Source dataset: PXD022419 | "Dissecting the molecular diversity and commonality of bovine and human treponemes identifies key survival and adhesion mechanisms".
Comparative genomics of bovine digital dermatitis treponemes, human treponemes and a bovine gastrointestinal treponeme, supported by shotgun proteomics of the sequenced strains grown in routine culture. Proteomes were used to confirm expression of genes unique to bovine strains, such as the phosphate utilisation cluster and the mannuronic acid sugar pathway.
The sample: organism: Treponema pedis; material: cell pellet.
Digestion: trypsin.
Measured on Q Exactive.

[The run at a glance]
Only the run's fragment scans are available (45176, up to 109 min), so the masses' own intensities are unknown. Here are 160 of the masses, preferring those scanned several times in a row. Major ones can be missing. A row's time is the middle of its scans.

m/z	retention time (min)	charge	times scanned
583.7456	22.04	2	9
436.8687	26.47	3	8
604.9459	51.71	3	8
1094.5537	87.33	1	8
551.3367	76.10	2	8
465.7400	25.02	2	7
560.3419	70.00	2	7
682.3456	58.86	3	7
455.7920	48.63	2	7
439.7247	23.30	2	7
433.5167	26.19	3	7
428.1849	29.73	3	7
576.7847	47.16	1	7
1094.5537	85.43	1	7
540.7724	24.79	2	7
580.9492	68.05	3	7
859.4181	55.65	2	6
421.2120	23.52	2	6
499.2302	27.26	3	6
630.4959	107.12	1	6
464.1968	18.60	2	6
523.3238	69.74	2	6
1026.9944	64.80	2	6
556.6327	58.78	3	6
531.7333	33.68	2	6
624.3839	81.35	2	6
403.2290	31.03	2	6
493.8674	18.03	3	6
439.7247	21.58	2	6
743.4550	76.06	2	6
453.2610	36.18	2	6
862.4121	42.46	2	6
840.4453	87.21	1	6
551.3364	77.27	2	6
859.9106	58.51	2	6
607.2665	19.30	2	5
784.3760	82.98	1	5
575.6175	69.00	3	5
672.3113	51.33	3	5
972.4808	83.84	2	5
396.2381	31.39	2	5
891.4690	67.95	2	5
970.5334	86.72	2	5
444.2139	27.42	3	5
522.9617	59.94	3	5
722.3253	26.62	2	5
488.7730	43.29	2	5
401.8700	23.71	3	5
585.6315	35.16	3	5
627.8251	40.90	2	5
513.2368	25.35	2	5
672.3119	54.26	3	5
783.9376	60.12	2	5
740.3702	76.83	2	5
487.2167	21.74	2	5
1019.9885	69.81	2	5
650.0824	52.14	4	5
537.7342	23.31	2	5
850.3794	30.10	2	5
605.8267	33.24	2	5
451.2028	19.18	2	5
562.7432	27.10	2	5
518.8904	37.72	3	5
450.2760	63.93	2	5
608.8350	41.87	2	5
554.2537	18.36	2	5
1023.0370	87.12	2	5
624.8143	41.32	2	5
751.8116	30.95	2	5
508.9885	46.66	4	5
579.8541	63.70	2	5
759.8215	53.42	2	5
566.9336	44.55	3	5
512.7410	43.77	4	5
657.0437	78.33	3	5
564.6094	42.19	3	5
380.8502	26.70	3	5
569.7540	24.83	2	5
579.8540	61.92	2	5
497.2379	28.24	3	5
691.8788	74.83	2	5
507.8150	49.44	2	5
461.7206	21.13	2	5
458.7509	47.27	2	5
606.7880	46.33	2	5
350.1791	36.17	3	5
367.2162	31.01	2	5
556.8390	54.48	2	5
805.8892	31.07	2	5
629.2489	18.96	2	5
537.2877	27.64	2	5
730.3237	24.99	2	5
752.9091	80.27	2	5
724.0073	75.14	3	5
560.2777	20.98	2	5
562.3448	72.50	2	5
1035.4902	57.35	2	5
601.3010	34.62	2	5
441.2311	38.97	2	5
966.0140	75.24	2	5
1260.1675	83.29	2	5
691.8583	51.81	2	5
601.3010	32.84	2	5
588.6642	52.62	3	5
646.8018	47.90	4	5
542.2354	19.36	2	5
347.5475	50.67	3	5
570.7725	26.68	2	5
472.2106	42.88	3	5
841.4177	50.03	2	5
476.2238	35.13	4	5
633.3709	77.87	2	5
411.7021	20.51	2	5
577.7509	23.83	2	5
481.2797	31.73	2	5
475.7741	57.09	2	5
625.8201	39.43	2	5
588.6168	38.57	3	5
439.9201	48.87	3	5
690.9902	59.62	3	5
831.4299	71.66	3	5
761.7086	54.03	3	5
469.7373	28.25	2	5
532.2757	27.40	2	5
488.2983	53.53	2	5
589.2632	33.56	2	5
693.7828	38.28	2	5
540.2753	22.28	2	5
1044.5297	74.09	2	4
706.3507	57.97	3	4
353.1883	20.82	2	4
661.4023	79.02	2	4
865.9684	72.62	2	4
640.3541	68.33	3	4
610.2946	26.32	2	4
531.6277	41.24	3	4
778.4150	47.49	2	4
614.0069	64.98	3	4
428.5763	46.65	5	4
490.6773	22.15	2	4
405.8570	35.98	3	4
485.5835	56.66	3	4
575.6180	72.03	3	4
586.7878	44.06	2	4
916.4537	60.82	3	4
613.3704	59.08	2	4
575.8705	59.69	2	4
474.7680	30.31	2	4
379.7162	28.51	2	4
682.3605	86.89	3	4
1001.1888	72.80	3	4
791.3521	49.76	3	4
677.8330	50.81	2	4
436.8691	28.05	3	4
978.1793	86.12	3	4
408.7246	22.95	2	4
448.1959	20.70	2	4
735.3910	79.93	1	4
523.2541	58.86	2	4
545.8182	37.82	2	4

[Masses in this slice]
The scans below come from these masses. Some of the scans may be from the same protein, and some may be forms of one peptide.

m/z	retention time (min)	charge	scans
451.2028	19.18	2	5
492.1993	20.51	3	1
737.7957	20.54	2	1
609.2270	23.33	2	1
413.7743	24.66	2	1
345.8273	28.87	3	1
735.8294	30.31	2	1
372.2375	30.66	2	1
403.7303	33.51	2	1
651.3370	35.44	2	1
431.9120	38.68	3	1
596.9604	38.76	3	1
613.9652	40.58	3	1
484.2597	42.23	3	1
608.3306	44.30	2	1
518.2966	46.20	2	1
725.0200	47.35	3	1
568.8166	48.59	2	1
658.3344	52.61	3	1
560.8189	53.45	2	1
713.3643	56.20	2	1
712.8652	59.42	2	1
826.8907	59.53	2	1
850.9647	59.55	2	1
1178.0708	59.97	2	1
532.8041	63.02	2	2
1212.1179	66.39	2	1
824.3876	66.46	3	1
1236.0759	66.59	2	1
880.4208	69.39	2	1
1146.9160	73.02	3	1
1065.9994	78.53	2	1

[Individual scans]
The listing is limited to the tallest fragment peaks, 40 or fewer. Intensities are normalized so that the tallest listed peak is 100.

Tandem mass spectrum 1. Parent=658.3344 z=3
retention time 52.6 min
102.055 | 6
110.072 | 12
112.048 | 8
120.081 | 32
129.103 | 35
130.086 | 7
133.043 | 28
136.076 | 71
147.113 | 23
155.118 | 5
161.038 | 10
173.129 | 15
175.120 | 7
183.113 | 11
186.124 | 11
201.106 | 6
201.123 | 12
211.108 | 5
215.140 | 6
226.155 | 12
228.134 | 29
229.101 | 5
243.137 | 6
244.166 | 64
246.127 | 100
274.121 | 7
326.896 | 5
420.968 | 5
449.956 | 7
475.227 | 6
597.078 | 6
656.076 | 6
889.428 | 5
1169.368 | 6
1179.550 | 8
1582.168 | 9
Sequence: none found

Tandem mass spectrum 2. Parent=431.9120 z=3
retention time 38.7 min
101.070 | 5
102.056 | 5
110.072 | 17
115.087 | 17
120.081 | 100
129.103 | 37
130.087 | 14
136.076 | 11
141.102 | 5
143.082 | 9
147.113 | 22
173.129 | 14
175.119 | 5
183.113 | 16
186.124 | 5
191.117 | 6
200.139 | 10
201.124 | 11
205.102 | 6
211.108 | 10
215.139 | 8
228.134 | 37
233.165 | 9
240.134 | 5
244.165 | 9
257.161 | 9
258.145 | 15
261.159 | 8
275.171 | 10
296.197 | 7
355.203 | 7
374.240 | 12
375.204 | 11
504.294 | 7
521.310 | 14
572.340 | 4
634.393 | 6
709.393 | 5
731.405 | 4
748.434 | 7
Sequence: AASLIEHLTNPK - probable
From: Mannosylglycerate hydrolase MGH1-like glycoside hydrolase domain-containing protein (TPE_0731, S5ZKY4, Treponema pedis)
Peaks accounted for: 102.06 Imm-E; 110.07 Imm-H; 115.09 a2; 129.10 y1-H2O; 130.09 y1-NH3; 143.08 b2; 147.11 y1; 244.17 y2; 355.20 y6++; 572.34 y5; 709.39 y6

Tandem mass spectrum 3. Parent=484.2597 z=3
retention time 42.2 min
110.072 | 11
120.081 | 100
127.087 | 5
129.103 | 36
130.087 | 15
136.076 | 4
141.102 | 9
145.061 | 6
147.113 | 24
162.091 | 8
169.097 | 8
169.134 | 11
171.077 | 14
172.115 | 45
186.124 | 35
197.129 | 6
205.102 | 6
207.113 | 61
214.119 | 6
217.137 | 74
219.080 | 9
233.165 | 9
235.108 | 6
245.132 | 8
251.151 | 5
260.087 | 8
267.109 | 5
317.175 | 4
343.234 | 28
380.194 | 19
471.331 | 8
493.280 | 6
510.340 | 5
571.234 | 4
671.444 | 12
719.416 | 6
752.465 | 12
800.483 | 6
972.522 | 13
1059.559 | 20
Sequence: MLFSGDESLKPVK - secure
From: Probable ATP-binding protein YbiT (TPE_1944, S6A0Y1, Treponema pedis)
Peaks accounted for: 120.08 Imm-F; 129.10 y1-H2O; 130.09 y1-NH3; 145.06 internal SG; 147.11 y1; 169.13 internal PV-CO; 197.13 internal PV; 207.11 internal FS-CO; 217.14 a2; 235.11 internal FS; 245.13 b2; 260.09 internal SGD; 343.23 y3; 471.33 y4; 671.44 y6; 800.48 y7; 972.52 y9; 1059.56 y10

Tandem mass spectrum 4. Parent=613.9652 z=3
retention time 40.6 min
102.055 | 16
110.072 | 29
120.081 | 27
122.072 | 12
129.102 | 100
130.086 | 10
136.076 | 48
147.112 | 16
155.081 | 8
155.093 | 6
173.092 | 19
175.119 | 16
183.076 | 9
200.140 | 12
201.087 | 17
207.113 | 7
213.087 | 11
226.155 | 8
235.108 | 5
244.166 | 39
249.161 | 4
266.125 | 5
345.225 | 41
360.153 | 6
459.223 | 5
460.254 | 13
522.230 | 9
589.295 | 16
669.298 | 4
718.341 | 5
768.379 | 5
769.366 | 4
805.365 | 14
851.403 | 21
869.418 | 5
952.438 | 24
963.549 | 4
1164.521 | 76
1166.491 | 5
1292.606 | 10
Sequence: EAIYAKPDFSEEDGIR - secure
From: Probable ATP-binding protein YbiT (TPE_1944, S6A0Y1, Treponema pedis)
Peaks accounted for: 102.06 a1; 120.08 Imm-F; 136.08 Imm-Y; 173.09 a2; 175.12 y1; 183.08 b2-H2O; 200.14 internal AK; 201.09 b2; 207.11 internal YA-CO; 213.09 internal PD; 226.16 internal KP; 235.11 internal YA; 345.23 y3; 360.15 internal PDF; 459.22 b4-H2O; 460.25 y4; 589.30 y5; 718.34 y6; 805.37 y7; 952.44 y8; 1164.52 y10; 1292.61 y11

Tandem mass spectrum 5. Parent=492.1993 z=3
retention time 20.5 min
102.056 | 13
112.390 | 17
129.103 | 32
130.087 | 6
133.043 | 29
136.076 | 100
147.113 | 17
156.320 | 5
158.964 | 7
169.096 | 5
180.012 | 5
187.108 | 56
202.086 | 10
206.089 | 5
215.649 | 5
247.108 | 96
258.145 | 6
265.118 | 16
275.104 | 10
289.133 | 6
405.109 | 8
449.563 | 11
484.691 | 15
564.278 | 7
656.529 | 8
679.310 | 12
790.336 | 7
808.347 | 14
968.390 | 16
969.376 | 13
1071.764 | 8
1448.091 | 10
Sequence: EYDVC(+57.02)EDC(+57.02)KEK - secure
From: Uncharacterized protein (TPE_1434, S6A8J3, Treponema pedis)
Peaks accounted for: 102.06 a1; 129.10 y1-H2O; 130.09 y1-NH3; 133.04 Imm-C(cam); 136.08 Imm-Y; 147.11 y1; 258.15 y2-H2O; 265.12 a2; 275.10 b2-H2O; 289.13 internal C(+57.02)K; 405.11 internal C(+57.02)ED; 484.69 y7++; 564.28 y4; 679.31 y5; 790.34 y6-H2O; 808.35 y6; 968.39 y7

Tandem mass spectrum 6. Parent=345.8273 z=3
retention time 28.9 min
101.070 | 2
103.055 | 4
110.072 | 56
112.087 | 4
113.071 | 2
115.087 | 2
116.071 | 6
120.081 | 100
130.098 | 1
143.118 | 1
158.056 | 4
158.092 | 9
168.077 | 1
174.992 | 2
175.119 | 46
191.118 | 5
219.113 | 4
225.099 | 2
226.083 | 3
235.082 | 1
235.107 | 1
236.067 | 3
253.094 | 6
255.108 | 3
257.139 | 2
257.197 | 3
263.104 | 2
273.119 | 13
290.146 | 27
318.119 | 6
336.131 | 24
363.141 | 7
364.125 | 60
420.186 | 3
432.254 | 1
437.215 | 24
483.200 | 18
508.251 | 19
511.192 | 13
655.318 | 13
Sequence: QDHFAFDR - secure
From: Probable ATP-binding protein YbiT (TPE_1944, S6A0Y1, Treponema pedis)
Peaks accounted for: 101.07 a1; 110.07 Imm-H; 112.09 Imm-R-NH3; 120.08 Imm-F; 158.09 y1-NH3; 175.12 y1; 219.11 y3++; 225.10 internal DH-CO; 226.08 b2-H2O; 235.11 internal FD-CO; 253.09 internal DH; 263.10 internal FD; 273.12 y2-NH3; 290.15 y2; 363.14 b3-H2O; 364.13 b3-NH3; 420.19 y3-NH3; 437.22 y3; 508.25 y4; 511.19 b4-NH3; 655.32 y5

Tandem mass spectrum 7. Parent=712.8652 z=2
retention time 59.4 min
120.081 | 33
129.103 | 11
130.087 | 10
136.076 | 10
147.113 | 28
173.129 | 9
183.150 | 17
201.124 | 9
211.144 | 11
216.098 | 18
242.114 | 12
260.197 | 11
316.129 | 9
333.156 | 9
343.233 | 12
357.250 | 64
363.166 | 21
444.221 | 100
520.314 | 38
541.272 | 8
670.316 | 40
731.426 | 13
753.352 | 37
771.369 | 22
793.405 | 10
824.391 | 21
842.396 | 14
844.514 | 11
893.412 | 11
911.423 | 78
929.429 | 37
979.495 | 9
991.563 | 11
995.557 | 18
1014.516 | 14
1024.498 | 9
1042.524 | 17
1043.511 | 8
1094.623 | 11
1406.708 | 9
Sequence: QGFLWEAYSPVK - probable
From: Mannosylglycerate hydrolase MGH1-like glycoside hydrolase domain-containing protein (TPE_0731, S5ZKY4, Treponema pedis)
Peaks accounted for: 120.08 Imm-F; 129.10 y1-H2O; 130.09 y1-NH3; 136.08 Imm-Y; 147.11 y1; 316.13 b3-NH3; 333.16 b3; 343.23 y3; 793.41 y7; 979.50 y8
Probable co-eluting peptide: RTADPETASLVTNFIYPLK (3+, m/z 712.72): 260.20 y2; 357.25 y3; 444.22 b4; 520.31 y4; 541.27 b5; 670.32 b6; 771.37 b7; 842.40 b8; 929.43 b9; 995.56 y8; 1042.52 b10; 1094.62 y9

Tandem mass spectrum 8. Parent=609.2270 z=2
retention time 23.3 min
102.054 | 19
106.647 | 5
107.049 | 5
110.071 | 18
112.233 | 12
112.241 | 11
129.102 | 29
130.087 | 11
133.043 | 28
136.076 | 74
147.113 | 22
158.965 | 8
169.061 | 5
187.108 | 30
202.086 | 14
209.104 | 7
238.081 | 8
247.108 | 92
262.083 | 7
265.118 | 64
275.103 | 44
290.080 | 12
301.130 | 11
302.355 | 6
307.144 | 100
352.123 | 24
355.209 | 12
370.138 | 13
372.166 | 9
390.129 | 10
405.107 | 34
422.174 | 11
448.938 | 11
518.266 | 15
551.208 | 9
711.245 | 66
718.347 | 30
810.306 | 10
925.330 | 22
Against scan 5, this peptide measures about 257.14 Da lighter. Shared peaks include that scan's y1. Shifted by that mass: that scan's y4 to 307.14 (y2 here), y5 to 422.17 (y3 here), y6 to 551.21 (y4 here), y7 to 711.25 (y5 here).
Sequence: EYDVC(+57.02)EDC(+57.02)K - secure
From: Uncharacterized protein (TPE_1434, S6A8J3, Treponema pedis)
Peaks accounted for: 102.05 a1; 129.10 y1-H2O; 130.09 y1-NH3; 133.04 Imm-C(cam); 136.08 Imm-Y; 147.11 y1; 262.08 internal C(+57.02)E-CO; 265.12 a2; 275.10 b2-H2O; 290.08 internal C(+57.02)E; 307.14 y2; 390.13 b3-H2O; 405.11 internal C(+57.02)ED; 422.17 y3; 551.21 y4; 711.25 y5; 810.31 y6; 925.33 y7

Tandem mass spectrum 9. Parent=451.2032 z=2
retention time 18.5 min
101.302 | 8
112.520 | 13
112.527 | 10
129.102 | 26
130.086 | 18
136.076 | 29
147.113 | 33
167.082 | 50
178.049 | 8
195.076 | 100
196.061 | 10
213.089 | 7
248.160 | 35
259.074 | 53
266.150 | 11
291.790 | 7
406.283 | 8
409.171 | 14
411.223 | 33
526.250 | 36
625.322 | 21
Sequence: EM(+15.99)VDYTK - secure
From: Flagellar filament 33 kDa core protein (P21989, Treponema phagedenis)
Peaks accounted for: 129.10 y1-H2O; 130.09 y1-NH3; 136.08 Imm-Y; 147.11 y1; 248.16 y2; 259.07 b2-H2O; 411.22 y3; 526.25 y4; 625.32 y5

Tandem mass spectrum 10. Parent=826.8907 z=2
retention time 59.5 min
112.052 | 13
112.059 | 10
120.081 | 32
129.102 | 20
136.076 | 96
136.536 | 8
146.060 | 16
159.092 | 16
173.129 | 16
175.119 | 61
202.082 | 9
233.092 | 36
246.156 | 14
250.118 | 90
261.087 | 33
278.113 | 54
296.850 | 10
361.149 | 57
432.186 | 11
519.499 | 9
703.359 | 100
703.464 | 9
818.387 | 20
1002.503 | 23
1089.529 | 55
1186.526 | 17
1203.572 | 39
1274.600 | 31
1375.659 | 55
Sequence: NYTANSALDFFYAR - secure
From: Mannosylglycerate hydrolase MGH1-like glycoside hydrolase domain-containing protein (TPE_0731, S5ZKY4, Treponema pedis)
Peaks accounted for: 120.08 Imm-F; 136.08 Imm-Y; 175.12 y1; 202.08 internal NS; 246.16 y2; 250.12 a2; 261.09 b2-NH3; 278.11 b2; 361.15 b3-H2O; 432.19 b4-H2O; 703.36 y5; 818.39 y6; 1002.50 y8; 1089.53 y9; 1203.57 y10; 1274.60 y11; 1375.66 y12

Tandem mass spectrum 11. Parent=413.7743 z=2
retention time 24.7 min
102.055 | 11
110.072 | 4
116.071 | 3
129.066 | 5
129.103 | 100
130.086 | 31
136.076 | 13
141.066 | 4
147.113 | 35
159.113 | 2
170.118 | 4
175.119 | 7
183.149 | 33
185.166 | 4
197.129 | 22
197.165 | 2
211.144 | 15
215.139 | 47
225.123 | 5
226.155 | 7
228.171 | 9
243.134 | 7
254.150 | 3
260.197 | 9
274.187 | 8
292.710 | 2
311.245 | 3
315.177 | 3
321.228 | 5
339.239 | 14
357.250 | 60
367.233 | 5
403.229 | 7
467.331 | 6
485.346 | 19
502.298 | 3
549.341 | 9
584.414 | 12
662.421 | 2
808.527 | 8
Sequence: ELVKPIK - secure
From: Uncharacterized protein (TPE_1434, S6A8J3, Treponema pedis)
Peaks accounted for: 102.06 a1; 129.10 y1-H2O; 130.09 y1-NH3; 147.11 y1; 183.15 internal PI-CO; 211.14 internal PI; 215.14 a2; 225.12 b2-H2O; 226.16 internal KP; 228.17 internal VK; 243.13 b2; 260.20 y2; 292.71 y5++; 339.24 y3-H2O; 357.25 y3; 467.33 y4-H2O; 485.35 y4; 549.34 b5-H2O; 584.41 y5; 662.42 b6-H2O

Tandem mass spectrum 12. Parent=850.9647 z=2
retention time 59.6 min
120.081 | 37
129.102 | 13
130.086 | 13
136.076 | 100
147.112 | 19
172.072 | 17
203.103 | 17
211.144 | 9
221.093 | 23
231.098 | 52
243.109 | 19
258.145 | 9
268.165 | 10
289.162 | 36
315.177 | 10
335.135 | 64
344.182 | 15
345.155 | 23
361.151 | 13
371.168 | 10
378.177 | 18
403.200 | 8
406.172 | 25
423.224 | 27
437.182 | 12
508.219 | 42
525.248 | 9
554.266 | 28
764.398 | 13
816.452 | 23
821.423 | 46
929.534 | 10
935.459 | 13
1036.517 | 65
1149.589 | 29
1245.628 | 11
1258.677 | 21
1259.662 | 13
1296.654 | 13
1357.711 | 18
Sequence: TEIVTNNISVLLDGGR - probable
From: ABC transporter (TPE_1806, S5ZVG7, Treponema pedis)
Peaks accounted for: 203.10 a2; 231.10 b2; 289.16 y3; 344.18 b3; 816.45 y8; 929.53 y9; 1258.68 y12

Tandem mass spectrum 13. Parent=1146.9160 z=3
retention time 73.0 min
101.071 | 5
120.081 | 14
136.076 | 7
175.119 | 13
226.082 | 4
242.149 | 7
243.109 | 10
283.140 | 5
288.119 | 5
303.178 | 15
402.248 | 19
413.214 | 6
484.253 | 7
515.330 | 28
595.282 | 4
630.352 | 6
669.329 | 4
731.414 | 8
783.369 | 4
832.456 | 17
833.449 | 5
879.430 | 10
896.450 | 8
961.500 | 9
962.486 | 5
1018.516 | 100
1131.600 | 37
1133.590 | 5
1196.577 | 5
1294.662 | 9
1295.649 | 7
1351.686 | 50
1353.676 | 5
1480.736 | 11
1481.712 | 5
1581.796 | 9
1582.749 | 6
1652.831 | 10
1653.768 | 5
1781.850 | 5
Sequence: LNQASTNAQNGISFIQVAESYLQETTDVIQR - probable
From: Flagellar filament 33 kDa core protein (P21989, Treponema phagedenis)
Peaks accounted for: 101.07 Imm-Q; 120.08 Imm-F; 136.08 Imm-Y; 175.12 y1; 288.12 internal AES; 303.18 y2; 413.21 internal QNGI; 515.33 y4; 630.35 y5; 731.41 y6; 783.37 b8-NH3; 832.46 y7; 961.50 y8; 1581.80 y13; 1652.83 y14

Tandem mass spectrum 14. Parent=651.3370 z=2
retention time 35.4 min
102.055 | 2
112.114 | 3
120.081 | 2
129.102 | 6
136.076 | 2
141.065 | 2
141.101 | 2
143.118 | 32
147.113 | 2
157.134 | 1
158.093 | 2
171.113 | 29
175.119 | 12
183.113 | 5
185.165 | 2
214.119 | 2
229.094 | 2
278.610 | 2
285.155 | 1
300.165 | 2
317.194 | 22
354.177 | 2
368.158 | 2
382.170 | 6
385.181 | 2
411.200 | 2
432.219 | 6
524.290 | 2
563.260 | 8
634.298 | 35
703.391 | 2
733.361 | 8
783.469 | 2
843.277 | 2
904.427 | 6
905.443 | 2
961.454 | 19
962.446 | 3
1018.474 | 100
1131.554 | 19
Sequence: AVIGGGNVAMDAAR - secure
From: Glutamate synthase (NADPH), homotetrameric (HMPREF9195_00911, A0AA87TGR8, Treponema medium)
Peaks accounted for: 143.12 a2; 158.09 y1-NH3; 171.11 b2; 175.12 y1; 214.12 internal NV; 229.09 internal GGN; 285.16 internal NVA; 300.17 y3-NH3; 317.19 y3; 432.22 y4; 563.26 y5; 634.30 y6; 733.36 y7; 904.43 y9; 961.45 y10; 1018.47 y11; 1131.55 y12

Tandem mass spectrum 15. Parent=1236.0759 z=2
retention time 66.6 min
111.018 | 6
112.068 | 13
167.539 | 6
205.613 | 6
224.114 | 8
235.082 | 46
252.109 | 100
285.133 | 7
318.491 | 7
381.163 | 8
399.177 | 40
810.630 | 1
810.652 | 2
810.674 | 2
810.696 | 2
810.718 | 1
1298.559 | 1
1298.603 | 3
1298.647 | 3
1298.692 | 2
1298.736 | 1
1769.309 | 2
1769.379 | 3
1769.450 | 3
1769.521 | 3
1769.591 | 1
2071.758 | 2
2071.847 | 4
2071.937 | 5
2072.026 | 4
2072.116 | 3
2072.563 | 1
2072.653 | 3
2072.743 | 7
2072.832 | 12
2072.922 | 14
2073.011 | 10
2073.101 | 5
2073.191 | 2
Sequence: NHFPFSQEWYENEFVSAIAR - uncertain
From: Uncharacterized protein (TPE_1434, S6A8J3, Treponema pedis), if the peptide is right
Peaks accounted for: 224.11 a2; 235.08 b2-NH3; 252.11 b2; 285.13 internal HF; 381.16 b3-H2O; 399.18 b3; 1298.65 y11; 2073.01 y17

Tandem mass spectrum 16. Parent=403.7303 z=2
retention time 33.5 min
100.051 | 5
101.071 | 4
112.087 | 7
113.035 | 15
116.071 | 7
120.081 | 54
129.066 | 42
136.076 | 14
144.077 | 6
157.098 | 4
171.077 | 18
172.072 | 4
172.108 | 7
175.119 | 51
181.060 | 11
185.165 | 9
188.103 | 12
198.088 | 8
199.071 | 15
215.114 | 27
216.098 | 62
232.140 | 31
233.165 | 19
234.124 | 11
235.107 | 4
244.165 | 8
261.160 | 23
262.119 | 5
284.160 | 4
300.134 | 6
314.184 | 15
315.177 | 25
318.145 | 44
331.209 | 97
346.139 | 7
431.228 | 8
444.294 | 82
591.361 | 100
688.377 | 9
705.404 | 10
Sequence: TNFLVGR - secure
From: Glutamate synthase (NADPH), homotetrameric (HMPREF9195_00911, A0AA87TGR8, Treponema medium)
Peaks accounted for: 112.09 Imm-R-NH3; 120.08 Imm-F; 157.10 internal VG; 175.12 y1; 188.10 a2; 198.09 b2-H2O; 199.07 b2-NH3; 215.11 y2-NH3; 216.10 b2; 232.14 y2; 233.17 internal FL-CO; 234.12 internal NF-CO; 261.16 internal FL; 262.12 internal NF; 314.18 y3-NH3; 331.21 y3; 346.14 b3-NH3; 444.29 y4; 591.36 y5; 688.38 y6-NH3; 705.40 y6

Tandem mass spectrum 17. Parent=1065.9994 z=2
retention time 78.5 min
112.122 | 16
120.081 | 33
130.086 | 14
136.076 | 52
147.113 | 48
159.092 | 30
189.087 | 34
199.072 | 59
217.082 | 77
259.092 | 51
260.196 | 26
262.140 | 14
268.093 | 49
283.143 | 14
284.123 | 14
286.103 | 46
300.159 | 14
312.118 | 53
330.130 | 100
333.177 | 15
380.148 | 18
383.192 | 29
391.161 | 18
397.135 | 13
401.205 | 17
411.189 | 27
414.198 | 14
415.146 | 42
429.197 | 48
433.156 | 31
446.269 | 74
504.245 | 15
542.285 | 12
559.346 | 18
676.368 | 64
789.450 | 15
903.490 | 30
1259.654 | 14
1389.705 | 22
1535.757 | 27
Sequence: DTSEYFENELNITEWLK - secure
From: Probable ATP-binding protein YbiT (TPE_1944, S6A0Y1, Treponema pedis)
Peaks accounted for: 120.08 Imm-F; 130.09 y1-NH3; 136.08 Imm-Y; 147.11 y1; 159.09 Imm-W; 189.09 a2; 199.07 b2-H2O; 217.08 b2; 260.20 y2; 286.10 b3-H2O; 380.15 internal SEY; 391.16 internal FEN; 415.15 b4-H2O; 433.16 b4; 446.27 y3; 676.37 y5; 789.45 y6; 903.49 y7; 1259.65 y10; 1535.76 y12

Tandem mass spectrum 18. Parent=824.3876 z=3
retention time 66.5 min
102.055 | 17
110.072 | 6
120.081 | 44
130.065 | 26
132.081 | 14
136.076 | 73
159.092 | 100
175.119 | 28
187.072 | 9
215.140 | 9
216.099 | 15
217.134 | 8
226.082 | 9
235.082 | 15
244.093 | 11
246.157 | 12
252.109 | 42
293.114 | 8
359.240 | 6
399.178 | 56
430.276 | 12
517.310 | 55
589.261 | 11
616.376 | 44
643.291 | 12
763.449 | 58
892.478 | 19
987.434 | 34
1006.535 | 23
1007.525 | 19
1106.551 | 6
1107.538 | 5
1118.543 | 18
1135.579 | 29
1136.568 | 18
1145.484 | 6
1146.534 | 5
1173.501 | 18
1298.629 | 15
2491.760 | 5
Sequence: NHFPFSQEWYENEFVSAIAR - secure
From: Uncharacterized protein (TPE_1434, S6A8J3, Treponema pedis)
Peaks accounted for: 102.06 Imm-E; 110.07 Imm-H; 120.08 Imm-F; 136.08 Imm-Y; 159.09 Imm-W; 175.12 y1; 216.10 internal SQ; 226.08 internal EN-H2O; 235.08 b2-NH3; 244.09 internal EN; 246.16 y2; 252.11 b2; 293.11 internal YE; 359.24 y3; 399.18 b3; 430.28 y4; 517.31 y5; 589.26 internal PFSQE; 616.38 y6; 643.29 b5; 763.45 y7; 892.48 y8; 987.43 b8; 1006.54 y9; 1118.54 y10-NH3; 1135.58 y10; 1173.50 b9; 1298.63 y11

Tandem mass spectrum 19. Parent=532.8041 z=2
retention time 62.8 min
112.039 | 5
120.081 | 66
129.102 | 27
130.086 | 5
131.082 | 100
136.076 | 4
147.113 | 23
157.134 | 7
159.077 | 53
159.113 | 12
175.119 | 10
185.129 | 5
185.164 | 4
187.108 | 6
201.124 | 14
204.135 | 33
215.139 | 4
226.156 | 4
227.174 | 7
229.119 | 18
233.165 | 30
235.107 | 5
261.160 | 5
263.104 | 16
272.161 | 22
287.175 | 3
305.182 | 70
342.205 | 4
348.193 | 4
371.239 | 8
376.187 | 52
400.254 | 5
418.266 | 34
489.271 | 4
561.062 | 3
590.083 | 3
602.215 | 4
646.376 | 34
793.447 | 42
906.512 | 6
Sequence: SALFDILTGK - secure
From: Probable ATP-binding protein YbiT (TPE_1944, S6A0Y1, Treponema pedis)
Peaks accounted for: 120.08 Imm-F; 129.10 y1-H2O; 130.09 y1-NH3; 131.08 a2; 147.11 y1; 157.13 internal AL-CO; 159.08 b2; 185.13 internal AL; 187.11 y2-NH3; 201.12 internal DI-CO; 204.14 y2; 215.14 internal LT; 227.17 internal IL; 229.12 internal DI; 233.17 internal LF-CO; 235.11 internal FD-CO; 261.16 internal LF; 263.10 internal FD; 272.16 b3; 287.18 y3-H2O; 305.18 y3; 342.21 internal DIL; 376.19 internal LFD; 400.25 y4-H2O; 418.27 y4; 489.27 internal LFDI; 646.38 y6; 793.45 y7

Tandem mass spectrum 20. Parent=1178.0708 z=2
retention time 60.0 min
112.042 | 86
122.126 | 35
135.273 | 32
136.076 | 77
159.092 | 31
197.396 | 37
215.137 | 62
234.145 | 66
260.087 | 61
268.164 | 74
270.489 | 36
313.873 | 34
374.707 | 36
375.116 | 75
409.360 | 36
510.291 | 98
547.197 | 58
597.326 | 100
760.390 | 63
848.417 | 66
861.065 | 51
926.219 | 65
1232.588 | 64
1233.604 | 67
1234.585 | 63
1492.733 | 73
Sequence: ITADSGDIYWGQTVSYSYLSK as its M+1 isotope - favoured / ITADSGDIYWGQ(+0.98)TVSYSYLSK - outside chance
From: Probable ATP-binding protein YbiT (TPE_1944, S6A0Y1, Treponema pedis)
Fragments explained for the first candidate: 136.08 Imm-Y; 159.09 Imm-W; 215.14 b2; 234.15 y2; 260.09 internal DSG; 268.16 b3-H2O; 375.12 internal DSGD; 510.29 y4; 597.33 y5; 760.39 y6

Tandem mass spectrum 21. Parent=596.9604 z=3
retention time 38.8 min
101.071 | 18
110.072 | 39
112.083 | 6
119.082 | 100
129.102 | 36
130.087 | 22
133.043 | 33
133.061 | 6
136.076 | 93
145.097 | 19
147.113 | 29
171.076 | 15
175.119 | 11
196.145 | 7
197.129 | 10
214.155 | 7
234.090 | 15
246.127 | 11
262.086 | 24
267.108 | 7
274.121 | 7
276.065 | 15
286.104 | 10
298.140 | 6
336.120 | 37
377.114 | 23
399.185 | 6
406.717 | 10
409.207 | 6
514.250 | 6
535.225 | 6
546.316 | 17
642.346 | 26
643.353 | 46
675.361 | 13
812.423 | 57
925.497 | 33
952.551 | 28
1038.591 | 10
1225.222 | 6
Sequence: TC(+57.02)TDC(+57.02)ILIHEGQTLK - secure
From: ABC transporter (TPE_1806, S5ZVG7, Treponema pedis)
Peaks accounted for: 101.07 Imm-Q; 110.07 Imm-H; 129.10 y1-H2O; 130.09 y1-NH3; 133.04 Imm-C(cam); 147.11 y1; 234.09 a2; 262.09 b2; 377.11 internal C(+57.02)TD; 406.72 y7++; 546.32 y5; 675.36 y6; 812.42 y7; 925.50 y8; 1038.59 y9

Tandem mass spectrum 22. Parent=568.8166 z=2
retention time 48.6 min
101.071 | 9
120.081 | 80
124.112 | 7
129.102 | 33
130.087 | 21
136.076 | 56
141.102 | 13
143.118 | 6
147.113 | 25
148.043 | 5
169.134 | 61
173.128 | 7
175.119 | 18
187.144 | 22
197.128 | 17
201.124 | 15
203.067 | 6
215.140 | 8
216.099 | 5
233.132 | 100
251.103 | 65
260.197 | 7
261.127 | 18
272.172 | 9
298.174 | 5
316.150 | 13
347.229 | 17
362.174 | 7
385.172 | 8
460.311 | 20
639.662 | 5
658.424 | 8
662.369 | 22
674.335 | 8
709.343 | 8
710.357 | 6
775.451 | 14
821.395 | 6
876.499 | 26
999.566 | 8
Sequence: M(+15.99)ITISDLSLK - secure
From: Probable ATP-binding protein YbiT (TPE_1944, S6A0Y1, Treponema pedis)
Peaks accounted for: 129.10 y1-H2O; 130.09 y1-NH3; 147.11 y1; 197.13 b2-CH4SO; 233.13 a2; 260.20 y2; 261.13 b2; 298.17 b3-CH4SO; 316.15 internal ISD; 347.23 y3; 362.17 b3; 460.31 y4; 662.37 y6; 775.45 y7; 876.50 y8

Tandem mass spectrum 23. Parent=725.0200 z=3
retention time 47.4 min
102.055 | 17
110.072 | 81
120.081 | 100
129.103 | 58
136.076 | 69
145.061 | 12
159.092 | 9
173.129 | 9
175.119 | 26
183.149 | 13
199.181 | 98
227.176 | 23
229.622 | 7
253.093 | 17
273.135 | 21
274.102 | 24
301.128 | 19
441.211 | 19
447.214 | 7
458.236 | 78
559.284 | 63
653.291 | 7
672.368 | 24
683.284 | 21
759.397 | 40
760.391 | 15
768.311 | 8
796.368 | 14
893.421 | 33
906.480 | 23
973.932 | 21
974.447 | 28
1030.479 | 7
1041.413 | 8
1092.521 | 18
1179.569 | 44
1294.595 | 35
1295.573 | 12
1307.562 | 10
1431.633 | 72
Sequence: ILSGELEHDSGEFSITPGER - secure
From: Probable ATP-binding protein YbiT (TPE_1944, S6A0Y1, Treponema pedis)
Peaks accounted for: 102.06 Imm-E; 110.07 Imm-H; 120.08 Imm-F; 145.06 internal SG; 175.12 y1; 199.18 a2; 227.18 b2; 229.62 y4++; 253.09 internal HD; 274.10 internal SGE; 441.21 y4-NH3; 458.24 y4; 559.28 y5; 672.37 y6; 759.40 y7; 906.48 y8; 973.93 y18++; 1030.48 y19++; 1092.52 y10; 1179.57 y11; 1294.60 y12; 1431.63 y13

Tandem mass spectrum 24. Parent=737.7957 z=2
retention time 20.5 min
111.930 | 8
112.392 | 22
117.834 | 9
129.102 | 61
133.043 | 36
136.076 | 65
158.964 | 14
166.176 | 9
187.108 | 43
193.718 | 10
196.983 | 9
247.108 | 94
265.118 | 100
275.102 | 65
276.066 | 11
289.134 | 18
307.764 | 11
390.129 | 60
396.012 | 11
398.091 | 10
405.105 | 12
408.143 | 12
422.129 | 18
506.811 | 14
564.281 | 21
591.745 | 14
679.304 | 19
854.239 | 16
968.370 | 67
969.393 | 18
The same neutral mass as scan 5, at another charge and at about the same time. The peaks in common include scan 5's y4, y5 and y7.
Sequence: EYDVC(+57.02)EDC(+57.02)KEK - secure
From: Uncharacterized protein (TPE_1434, S6A8J3, Treponema pedis)
Peaks accounted for: 129.10 y1-H2O; 133.04 Imm-C(cam); 136.08 Imm-Y; 265.12 a2; 275.10 b2-H2O; 276.07 internal DC(+57.02); 289.13 internal C(+57.02)K; 390.13 b3-H2O; 405.11 internal C(+57.02)ED; 408.14 b3; 564.28 y4; 591.75 y9++; 679.30 y5; 968.37 y7

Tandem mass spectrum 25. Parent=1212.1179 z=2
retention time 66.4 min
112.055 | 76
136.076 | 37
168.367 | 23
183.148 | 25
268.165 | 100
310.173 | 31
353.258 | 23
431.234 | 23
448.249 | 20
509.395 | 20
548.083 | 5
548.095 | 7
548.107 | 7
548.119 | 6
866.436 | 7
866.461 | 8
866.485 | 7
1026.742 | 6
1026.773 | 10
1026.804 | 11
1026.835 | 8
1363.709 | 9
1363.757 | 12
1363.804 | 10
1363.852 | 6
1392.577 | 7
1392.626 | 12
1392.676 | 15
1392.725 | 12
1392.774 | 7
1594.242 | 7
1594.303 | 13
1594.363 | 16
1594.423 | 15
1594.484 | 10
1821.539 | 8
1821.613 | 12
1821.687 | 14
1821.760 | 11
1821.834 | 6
Sequence: no confident match

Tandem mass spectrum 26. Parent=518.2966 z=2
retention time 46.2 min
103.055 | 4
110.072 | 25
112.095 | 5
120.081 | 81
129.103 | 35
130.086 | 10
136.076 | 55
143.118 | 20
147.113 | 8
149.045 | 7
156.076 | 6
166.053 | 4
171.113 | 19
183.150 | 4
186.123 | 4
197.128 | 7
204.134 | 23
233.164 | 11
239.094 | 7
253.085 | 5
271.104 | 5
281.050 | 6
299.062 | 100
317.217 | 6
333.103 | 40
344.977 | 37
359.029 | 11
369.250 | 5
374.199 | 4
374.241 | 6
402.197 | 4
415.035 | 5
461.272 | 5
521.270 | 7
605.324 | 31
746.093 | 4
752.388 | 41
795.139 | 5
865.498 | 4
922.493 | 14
Sequence: LGIFSGSGIGK - secure
From: Flagellum-specific ATP synthase (fliI, S6A1D2, Treponema pedis)
Peaks accounted for: 120.08 Imm-F; 129.10 y1-H2O; 130.09 y1-NH3; 143.12 a2; 147.11 y1; 171.11 b2; 186.12 y2-H2O; 204.13 y2; 317.22 y3; 374.24 y4; 461.27 y5; 605.32 y7; 752.39 y8; 922.49 y10

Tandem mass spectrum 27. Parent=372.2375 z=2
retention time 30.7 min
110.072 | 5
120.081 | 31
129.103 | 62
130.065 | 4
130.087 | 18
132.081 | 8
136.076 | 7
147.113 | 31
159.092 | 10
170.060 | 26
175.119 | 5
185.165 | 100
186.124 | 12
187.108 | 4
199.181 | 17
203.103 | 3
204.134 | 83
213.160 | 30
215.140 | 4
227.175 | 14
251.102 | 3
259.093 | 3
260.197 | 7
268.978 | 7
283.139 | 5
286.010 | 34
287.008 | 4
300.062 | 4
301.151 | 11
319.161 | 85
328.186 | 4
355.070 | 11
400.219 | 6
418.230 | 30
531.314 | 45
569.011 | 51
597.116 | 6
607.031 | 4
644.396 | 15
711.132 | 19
Sequence: VLLVDGK - secure
From: Alpha-2-macroglobulin (A2M, Q7SIH1, Bos taurus), a common contaminant
Peaks accounted for: 129.10 y1-H2O; 130.09 y1-NH3; 147.11 y1; 185.17 a2; 186.12 y2-H2O; 187.11 y2-NH3; 199.18 internal LL-CO; 204.13 y2; 213.16 b2; 227.18 internal LL; 301.15 y3-H2O; 319.16 y3; 328.19 internal LVD; 400.22 y4-H2O; 418.23 y4; 531.31 y5; 644.40 y6

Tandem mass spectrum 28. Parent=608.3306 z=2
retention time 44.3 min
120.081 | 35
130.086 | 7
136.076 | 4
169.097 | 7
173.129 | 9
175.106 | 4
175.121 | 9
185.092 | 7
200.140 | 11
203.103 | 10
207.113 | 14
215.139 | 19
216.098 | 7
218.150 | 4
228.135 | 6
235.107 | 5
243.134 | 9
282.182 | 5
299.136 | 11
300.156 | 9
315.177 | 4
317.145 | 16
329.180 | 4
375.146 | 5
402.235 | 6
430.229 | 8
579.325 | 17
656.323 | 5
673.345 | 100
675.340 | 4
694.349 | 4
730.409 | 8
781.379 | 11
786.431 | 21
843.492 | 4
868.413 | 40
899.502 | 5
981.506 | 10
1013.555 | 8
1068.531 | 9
Sequence: TTNLLPAIC(+57.02)GR - secure
From: Glutamate synthase (NADPH), homotetrameric (HMPREF9195_00911, A0AA87TGR8, Treponema medium)
Peaks accounted for: 169.10 internal PA; 175.11 a2; 175.12 y1; 185.09 b2-H2O; 200.14 internal NL-CO; 203.10 b2; 216.10 internal TN; 228.14 internal NL; 282.18 internal LPA; 299.14 b3-H2O; 317.15 b3; 329.18 internal TNL; 375.15 y3-NH3; 402.24 a4; 430.23 b4; 656.32 y6-NH3; 673.35 y6; 786.43 y7; 1013.56 y9

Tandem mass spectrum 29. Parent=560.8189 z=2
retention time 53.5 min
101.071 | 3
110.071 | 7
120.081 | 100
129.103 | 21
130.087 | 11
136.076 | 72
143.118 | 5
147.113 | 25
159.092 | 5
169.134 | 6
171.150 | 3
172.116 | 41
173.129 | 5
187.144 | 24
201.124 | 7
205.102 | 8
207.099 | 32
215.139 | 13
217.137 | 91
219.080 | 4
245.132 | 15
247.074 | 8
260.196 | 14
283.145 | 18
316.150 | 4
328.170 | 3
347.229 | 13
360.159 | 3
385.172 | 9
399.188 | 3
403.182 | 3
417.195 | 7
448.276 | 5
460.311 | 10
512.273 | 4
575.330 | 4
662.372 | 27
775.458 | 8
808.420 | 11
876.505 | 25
Against scan 22, this peptide measures about 16.00 Da lighter. The peaks in common include that scan's y1, y2, y3, y4, y6, y7 and y8. Shifted by that mass: scan 22's b2 to 245.13.
Sequence: MITISDLSLK - secure
From: Probable ATP-binding protein YbiT (TPE_1944, S6A0Y1, Treponema pedis)
Peaks accounted for: 129.10 y1-H2O; 130.09 y1-NH3; 147.11 y1; 217.14 a2; 245.13 b2; 260.20 y2; 316.15 internal ISD; 328.17 b3-H2O; 347.23 y3; 403.18 internal SDLS; 417.20 internal TISD; 460.31 y4; 575.33 y5; 662.37 y6; 775.46 y7; 876.51 y8

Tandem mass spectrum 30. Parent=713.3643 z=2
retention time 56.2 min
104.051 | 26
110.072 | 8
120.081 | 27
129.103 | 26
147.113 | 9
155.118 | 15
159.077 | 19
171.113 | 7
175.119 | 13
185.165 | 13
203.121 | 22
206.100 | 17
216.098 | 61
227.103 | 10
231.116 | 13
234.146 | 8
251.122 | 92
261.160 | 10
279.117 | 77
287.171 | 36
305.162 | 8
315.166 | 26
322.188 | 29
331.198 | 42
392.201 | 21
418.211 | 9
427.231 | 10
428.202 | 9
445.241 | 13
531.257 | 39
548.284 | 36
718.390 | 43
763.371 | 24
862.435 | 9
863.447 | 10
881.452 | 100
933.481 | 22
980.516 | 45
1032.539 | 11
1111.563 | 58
Sequence: TGGVMVYGIPEFR - secure
From: Glutamate synthase (NADPH), homotetrameric (HMPREF9195_00911, A0AA87TGR8, Treponema medium)
Peaks accounted for: 104.05 Imm-M; 120.08 Imm-F; 159.08 b2; 171.11 internal GI; 175.12 y1; 203.12 internal VM-CO; 216.10 b3; 227.10 internal PE; 231.12 internal VM; 287.17 a4; 305.16 y2-NH3; 315.17 b4; 322.19 y2; 531.26 y4-NH3; 548.28 y4; 718.39 y6; 863.45 y7-H2O; 881.45 y7; 980.52 y8; 1111.56 y9
Probable co-eluting peptide: MFIVAVGNFNPSK (2+, m/z 712.38): 147.11 y1; 234.15 y2; 279.12 b2; 331.20 y3; 392.20 b3; 445.24 y4; 763.37 y7; 933.48 y9

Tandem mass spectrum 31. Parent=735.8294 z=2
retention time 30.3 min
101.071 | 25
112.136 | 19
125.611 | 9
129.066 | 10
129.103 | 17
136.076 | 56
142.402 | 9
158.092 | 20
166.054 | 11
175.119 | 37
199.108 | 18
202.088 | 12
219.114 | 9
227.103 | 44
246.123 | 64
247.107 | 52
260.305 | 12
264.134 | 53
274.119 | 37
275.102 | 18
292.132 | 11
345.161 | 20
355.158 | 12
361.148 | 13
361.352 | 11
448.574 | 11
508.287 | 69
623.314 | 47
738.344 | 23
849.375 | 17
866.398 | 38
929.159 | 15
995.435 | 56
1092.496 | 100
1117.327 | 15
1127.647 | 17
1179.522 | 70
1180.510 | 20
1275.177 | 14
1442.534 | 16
Sequence: QYSPEQDDAYVR - secure
From: Probable ATP-binding protein YbiT (TPE_1944, S6A0Y1, Treponema pedis)
Peaks accounted for: 101.07 a1; 136.08 Imm-Y; 158.09 y1-NH3; 175.12 y1; 199.11 internal PE-CO; 227.10 internal PE; 264.13 a2; 274.12 b2-H2O; 275.10 b2-NH3; 292.13 b2; 355.16 internal PEQ; 361.15 b3-H2O; 508.29 y4; 623.31 y5; 738.34 y6; 849.38 y7-NH3; 866.40 y7; 995.44 y8; 1092.50 y9; 1179.52 y10

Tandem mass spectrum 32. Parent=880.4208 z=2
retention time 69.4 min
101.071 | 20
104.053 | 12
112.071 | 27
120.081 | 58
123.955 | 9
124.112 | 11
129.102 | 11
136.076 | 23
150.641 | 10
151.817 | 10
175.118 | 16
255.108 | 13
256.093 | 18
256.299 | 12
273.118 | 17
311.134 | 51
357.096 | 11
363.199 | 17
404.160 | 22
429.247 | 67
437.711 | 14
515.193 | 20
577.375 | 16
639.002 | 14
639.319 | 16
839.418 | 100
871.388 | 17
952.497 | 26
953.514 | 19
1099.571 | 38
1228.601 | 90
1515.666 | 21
Sequence: QGSMQEFISLFETSR - secure
From: ABC transporter (TPE_1806, S5ZVG7, Treponema pedis)
Peaks accounted for: 101.07 a1; 104.05 Imm-M; 120.08 Imm-F; 175.12 y1; 255.11 b3-H2O; 256.09 b3-NH3; 273.12 b3; 363.20 y3; 404.16 b4; 515.19 b5-NH3; 639.32 y5; 839.42 y7; 952.50 y8; 1099.57 y9; 1228.60 y10

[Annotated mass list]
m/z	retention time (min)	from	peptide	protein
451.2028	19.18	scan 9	EM(+15.99)VDYTK	Flagellar filament 33 kDa core protein (P21989)
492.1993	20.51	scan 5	EYDVC(+57.02)EDC(+57.02)KEK	Uncharacterized protein (S6A8J3)
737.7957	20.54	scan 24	EYDVC(+57.02)EDC(+57.02)KEK	Uncharacterized protein (S6A8J3)
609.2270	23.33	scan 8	EYDVC(+57.02)EDC(+57.02)K	Uncharacterized protein (S6A8J3)
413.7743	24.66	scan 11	ELVKPIK	Uncharacterized protein (S6A8J3)
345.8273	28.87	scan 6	QDHFAFDR	Probable ATP-binding protein YbiT (S6A0Y1)
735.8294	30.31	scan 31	QYSPEQDDAYVR	Probable ATP-binding protein YbiT (S6A0Y1)
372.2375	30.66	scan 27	VLLVDGK	A2M of Bos taurus, a contaminant
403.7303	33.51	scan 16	TNFLVGR	Glutamate synthase (NADPH), homotetrameric (A0AA87TGR8)
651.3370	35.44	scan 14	AVIGGGNVAMDAAR	Glutamate synthase (NADPH), homotetrameric (A0AA87TGR8)
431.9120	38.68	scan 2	AASLIEHLTNPK	Mannosylglycerate hydrolase MGH1-like glycoside hydrolase domain-containing protein (S5ZKY4)
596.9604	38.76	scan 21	TC(+57.02)TDC(+57.02)ILIHEGQTLK	ABC transporter (S5ZVG7)
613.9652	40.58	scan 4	EAIYAKPDFSEEDGIR	Probable ATP-binding protein YbiT (S6A0Y1)
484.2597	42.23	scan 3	MLFSGDESLKPVK	Probable ATP-binding protein YbiT (S6A0Y1)
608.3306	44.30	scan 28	TTNLLPAIC(+57.02)GR	Glutamate synthase (NADPH), homotetrameric (A0AA87TGR8)
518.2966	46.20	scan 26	LGIFSGSGIGK	fliI
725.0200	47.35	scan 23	ILSGELEHDSGEFSITPGER	Probable ATP-binding protein YbiT (S6A0Y1)
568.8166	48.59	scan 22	M(+15.99)ITISDLSLK	Probable ATP-binding protein YbiT (S6A0Y1)
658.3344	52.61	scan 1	unknown	-
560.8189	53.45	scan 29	MITISDLSLK	Probable ATP-binding protein YbiT (S6A0Y1)
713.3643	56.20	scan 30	TGGVMVYGIPEFR	Glutamate synthase (NADPH), homotetrameric (A0AA87TGR8)
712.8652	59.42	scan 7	QGFLWEAYSPVK	Mannosylglycerate hydrolase MGH1-like glycoside hydrolase domain-containing protein (S5ZKY4)
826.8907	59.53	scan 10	NYTANSALDFFYAR	Mannosylglycerate hydrolase MGH1-like glycoside hydrolase domain-containing protein (S5ZKY4)
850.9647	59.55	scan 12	TEIVTNNISVLLDGGR	ABC transporter (S5ZVG7)
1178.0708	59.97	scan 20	ITADSGDIYWGQTVSYSYLSK as its M+1 isotope (uncertain)	Probable ATP-binding protein YbiT (S6A0Y1)
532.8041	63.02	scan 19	SALFDILTGK	Probable ATP-binding protein YbiT (S6A0Y1)
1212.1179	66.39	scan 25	unknown	-
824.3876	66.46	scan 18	NHFPFSQEWYENEFVSAIAR	Uncharacterized protein (S6A8J3)
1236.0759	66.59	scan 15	NHFPFSQEWYENEFVSAIAR (uncertain)	Uncharacterized protein (S6A8J3), if the peptide is right
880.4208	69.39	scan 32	QGSMQEFISLFETSR	ABC transporter (S5ZVG7)
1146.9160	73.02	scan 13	LNQASTNAQNGISFIQVAESYLQETTDVIQR	Flagellar filament 33 kDa core protein (P21989)
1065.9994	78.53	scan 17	DTSEYFENELNITEWLK	Probable ATP-binding protein YbiT (S6A0Y1)

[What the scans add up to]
- Scans 2, 7 and 10: 3 peptides of Mannosylglycerate hydrolase MGH1-like glycoside hydrolase domain-containing protein (TPE_0731, S5ZKY4, Treponema pedis). These scans cover residues 73-86, 265-276 and 350-361 of its 477 residues.
- Scans 3, 4, 6, 17, 19, 20, 22, 23, 29 and 31: 9 peptides of Probable ATP-binding protein YbiT (TPE_1944, S6A0Y1, Treponema pedis). These scans cover residues 1-10, 46-65, 71-78, 100-115, 365-424 and 430-442 of its 551 residues.
- Scans 5, 8, 11, 18 and 24: 4 peptides of Uncharacterized protein (TPE_1434, S6A8J3, Treponema pedis). These scans cover residues 12-18, 27-37 and 48-67 of its 74 residues. Scan 15 may belong here too.
- Scans 9 and 13: 2 peptides of Flagellar filament 33 kDa core protein (P21989, Treponema phagedenis). These scans cover residues 59-89 and 253-259 of its 286 residues.
- Scans 12, 21 and 32: 3 peptides of ABC transporter (TPE_1806, S5ZVG7, Treponema pedis). These scans cover residues 75-90 and 205-234 of its 310 residues.
- Scans 14, 16, 28 and 30: 4 peptides of Glutamate synthase (NADPH), homotetrameric (HMPREF9195_00911, A0AA87TGR8, Treponema medium). These scans cover residues 117-127, 216-228, 250-256 and 326-339 of its 503 residues.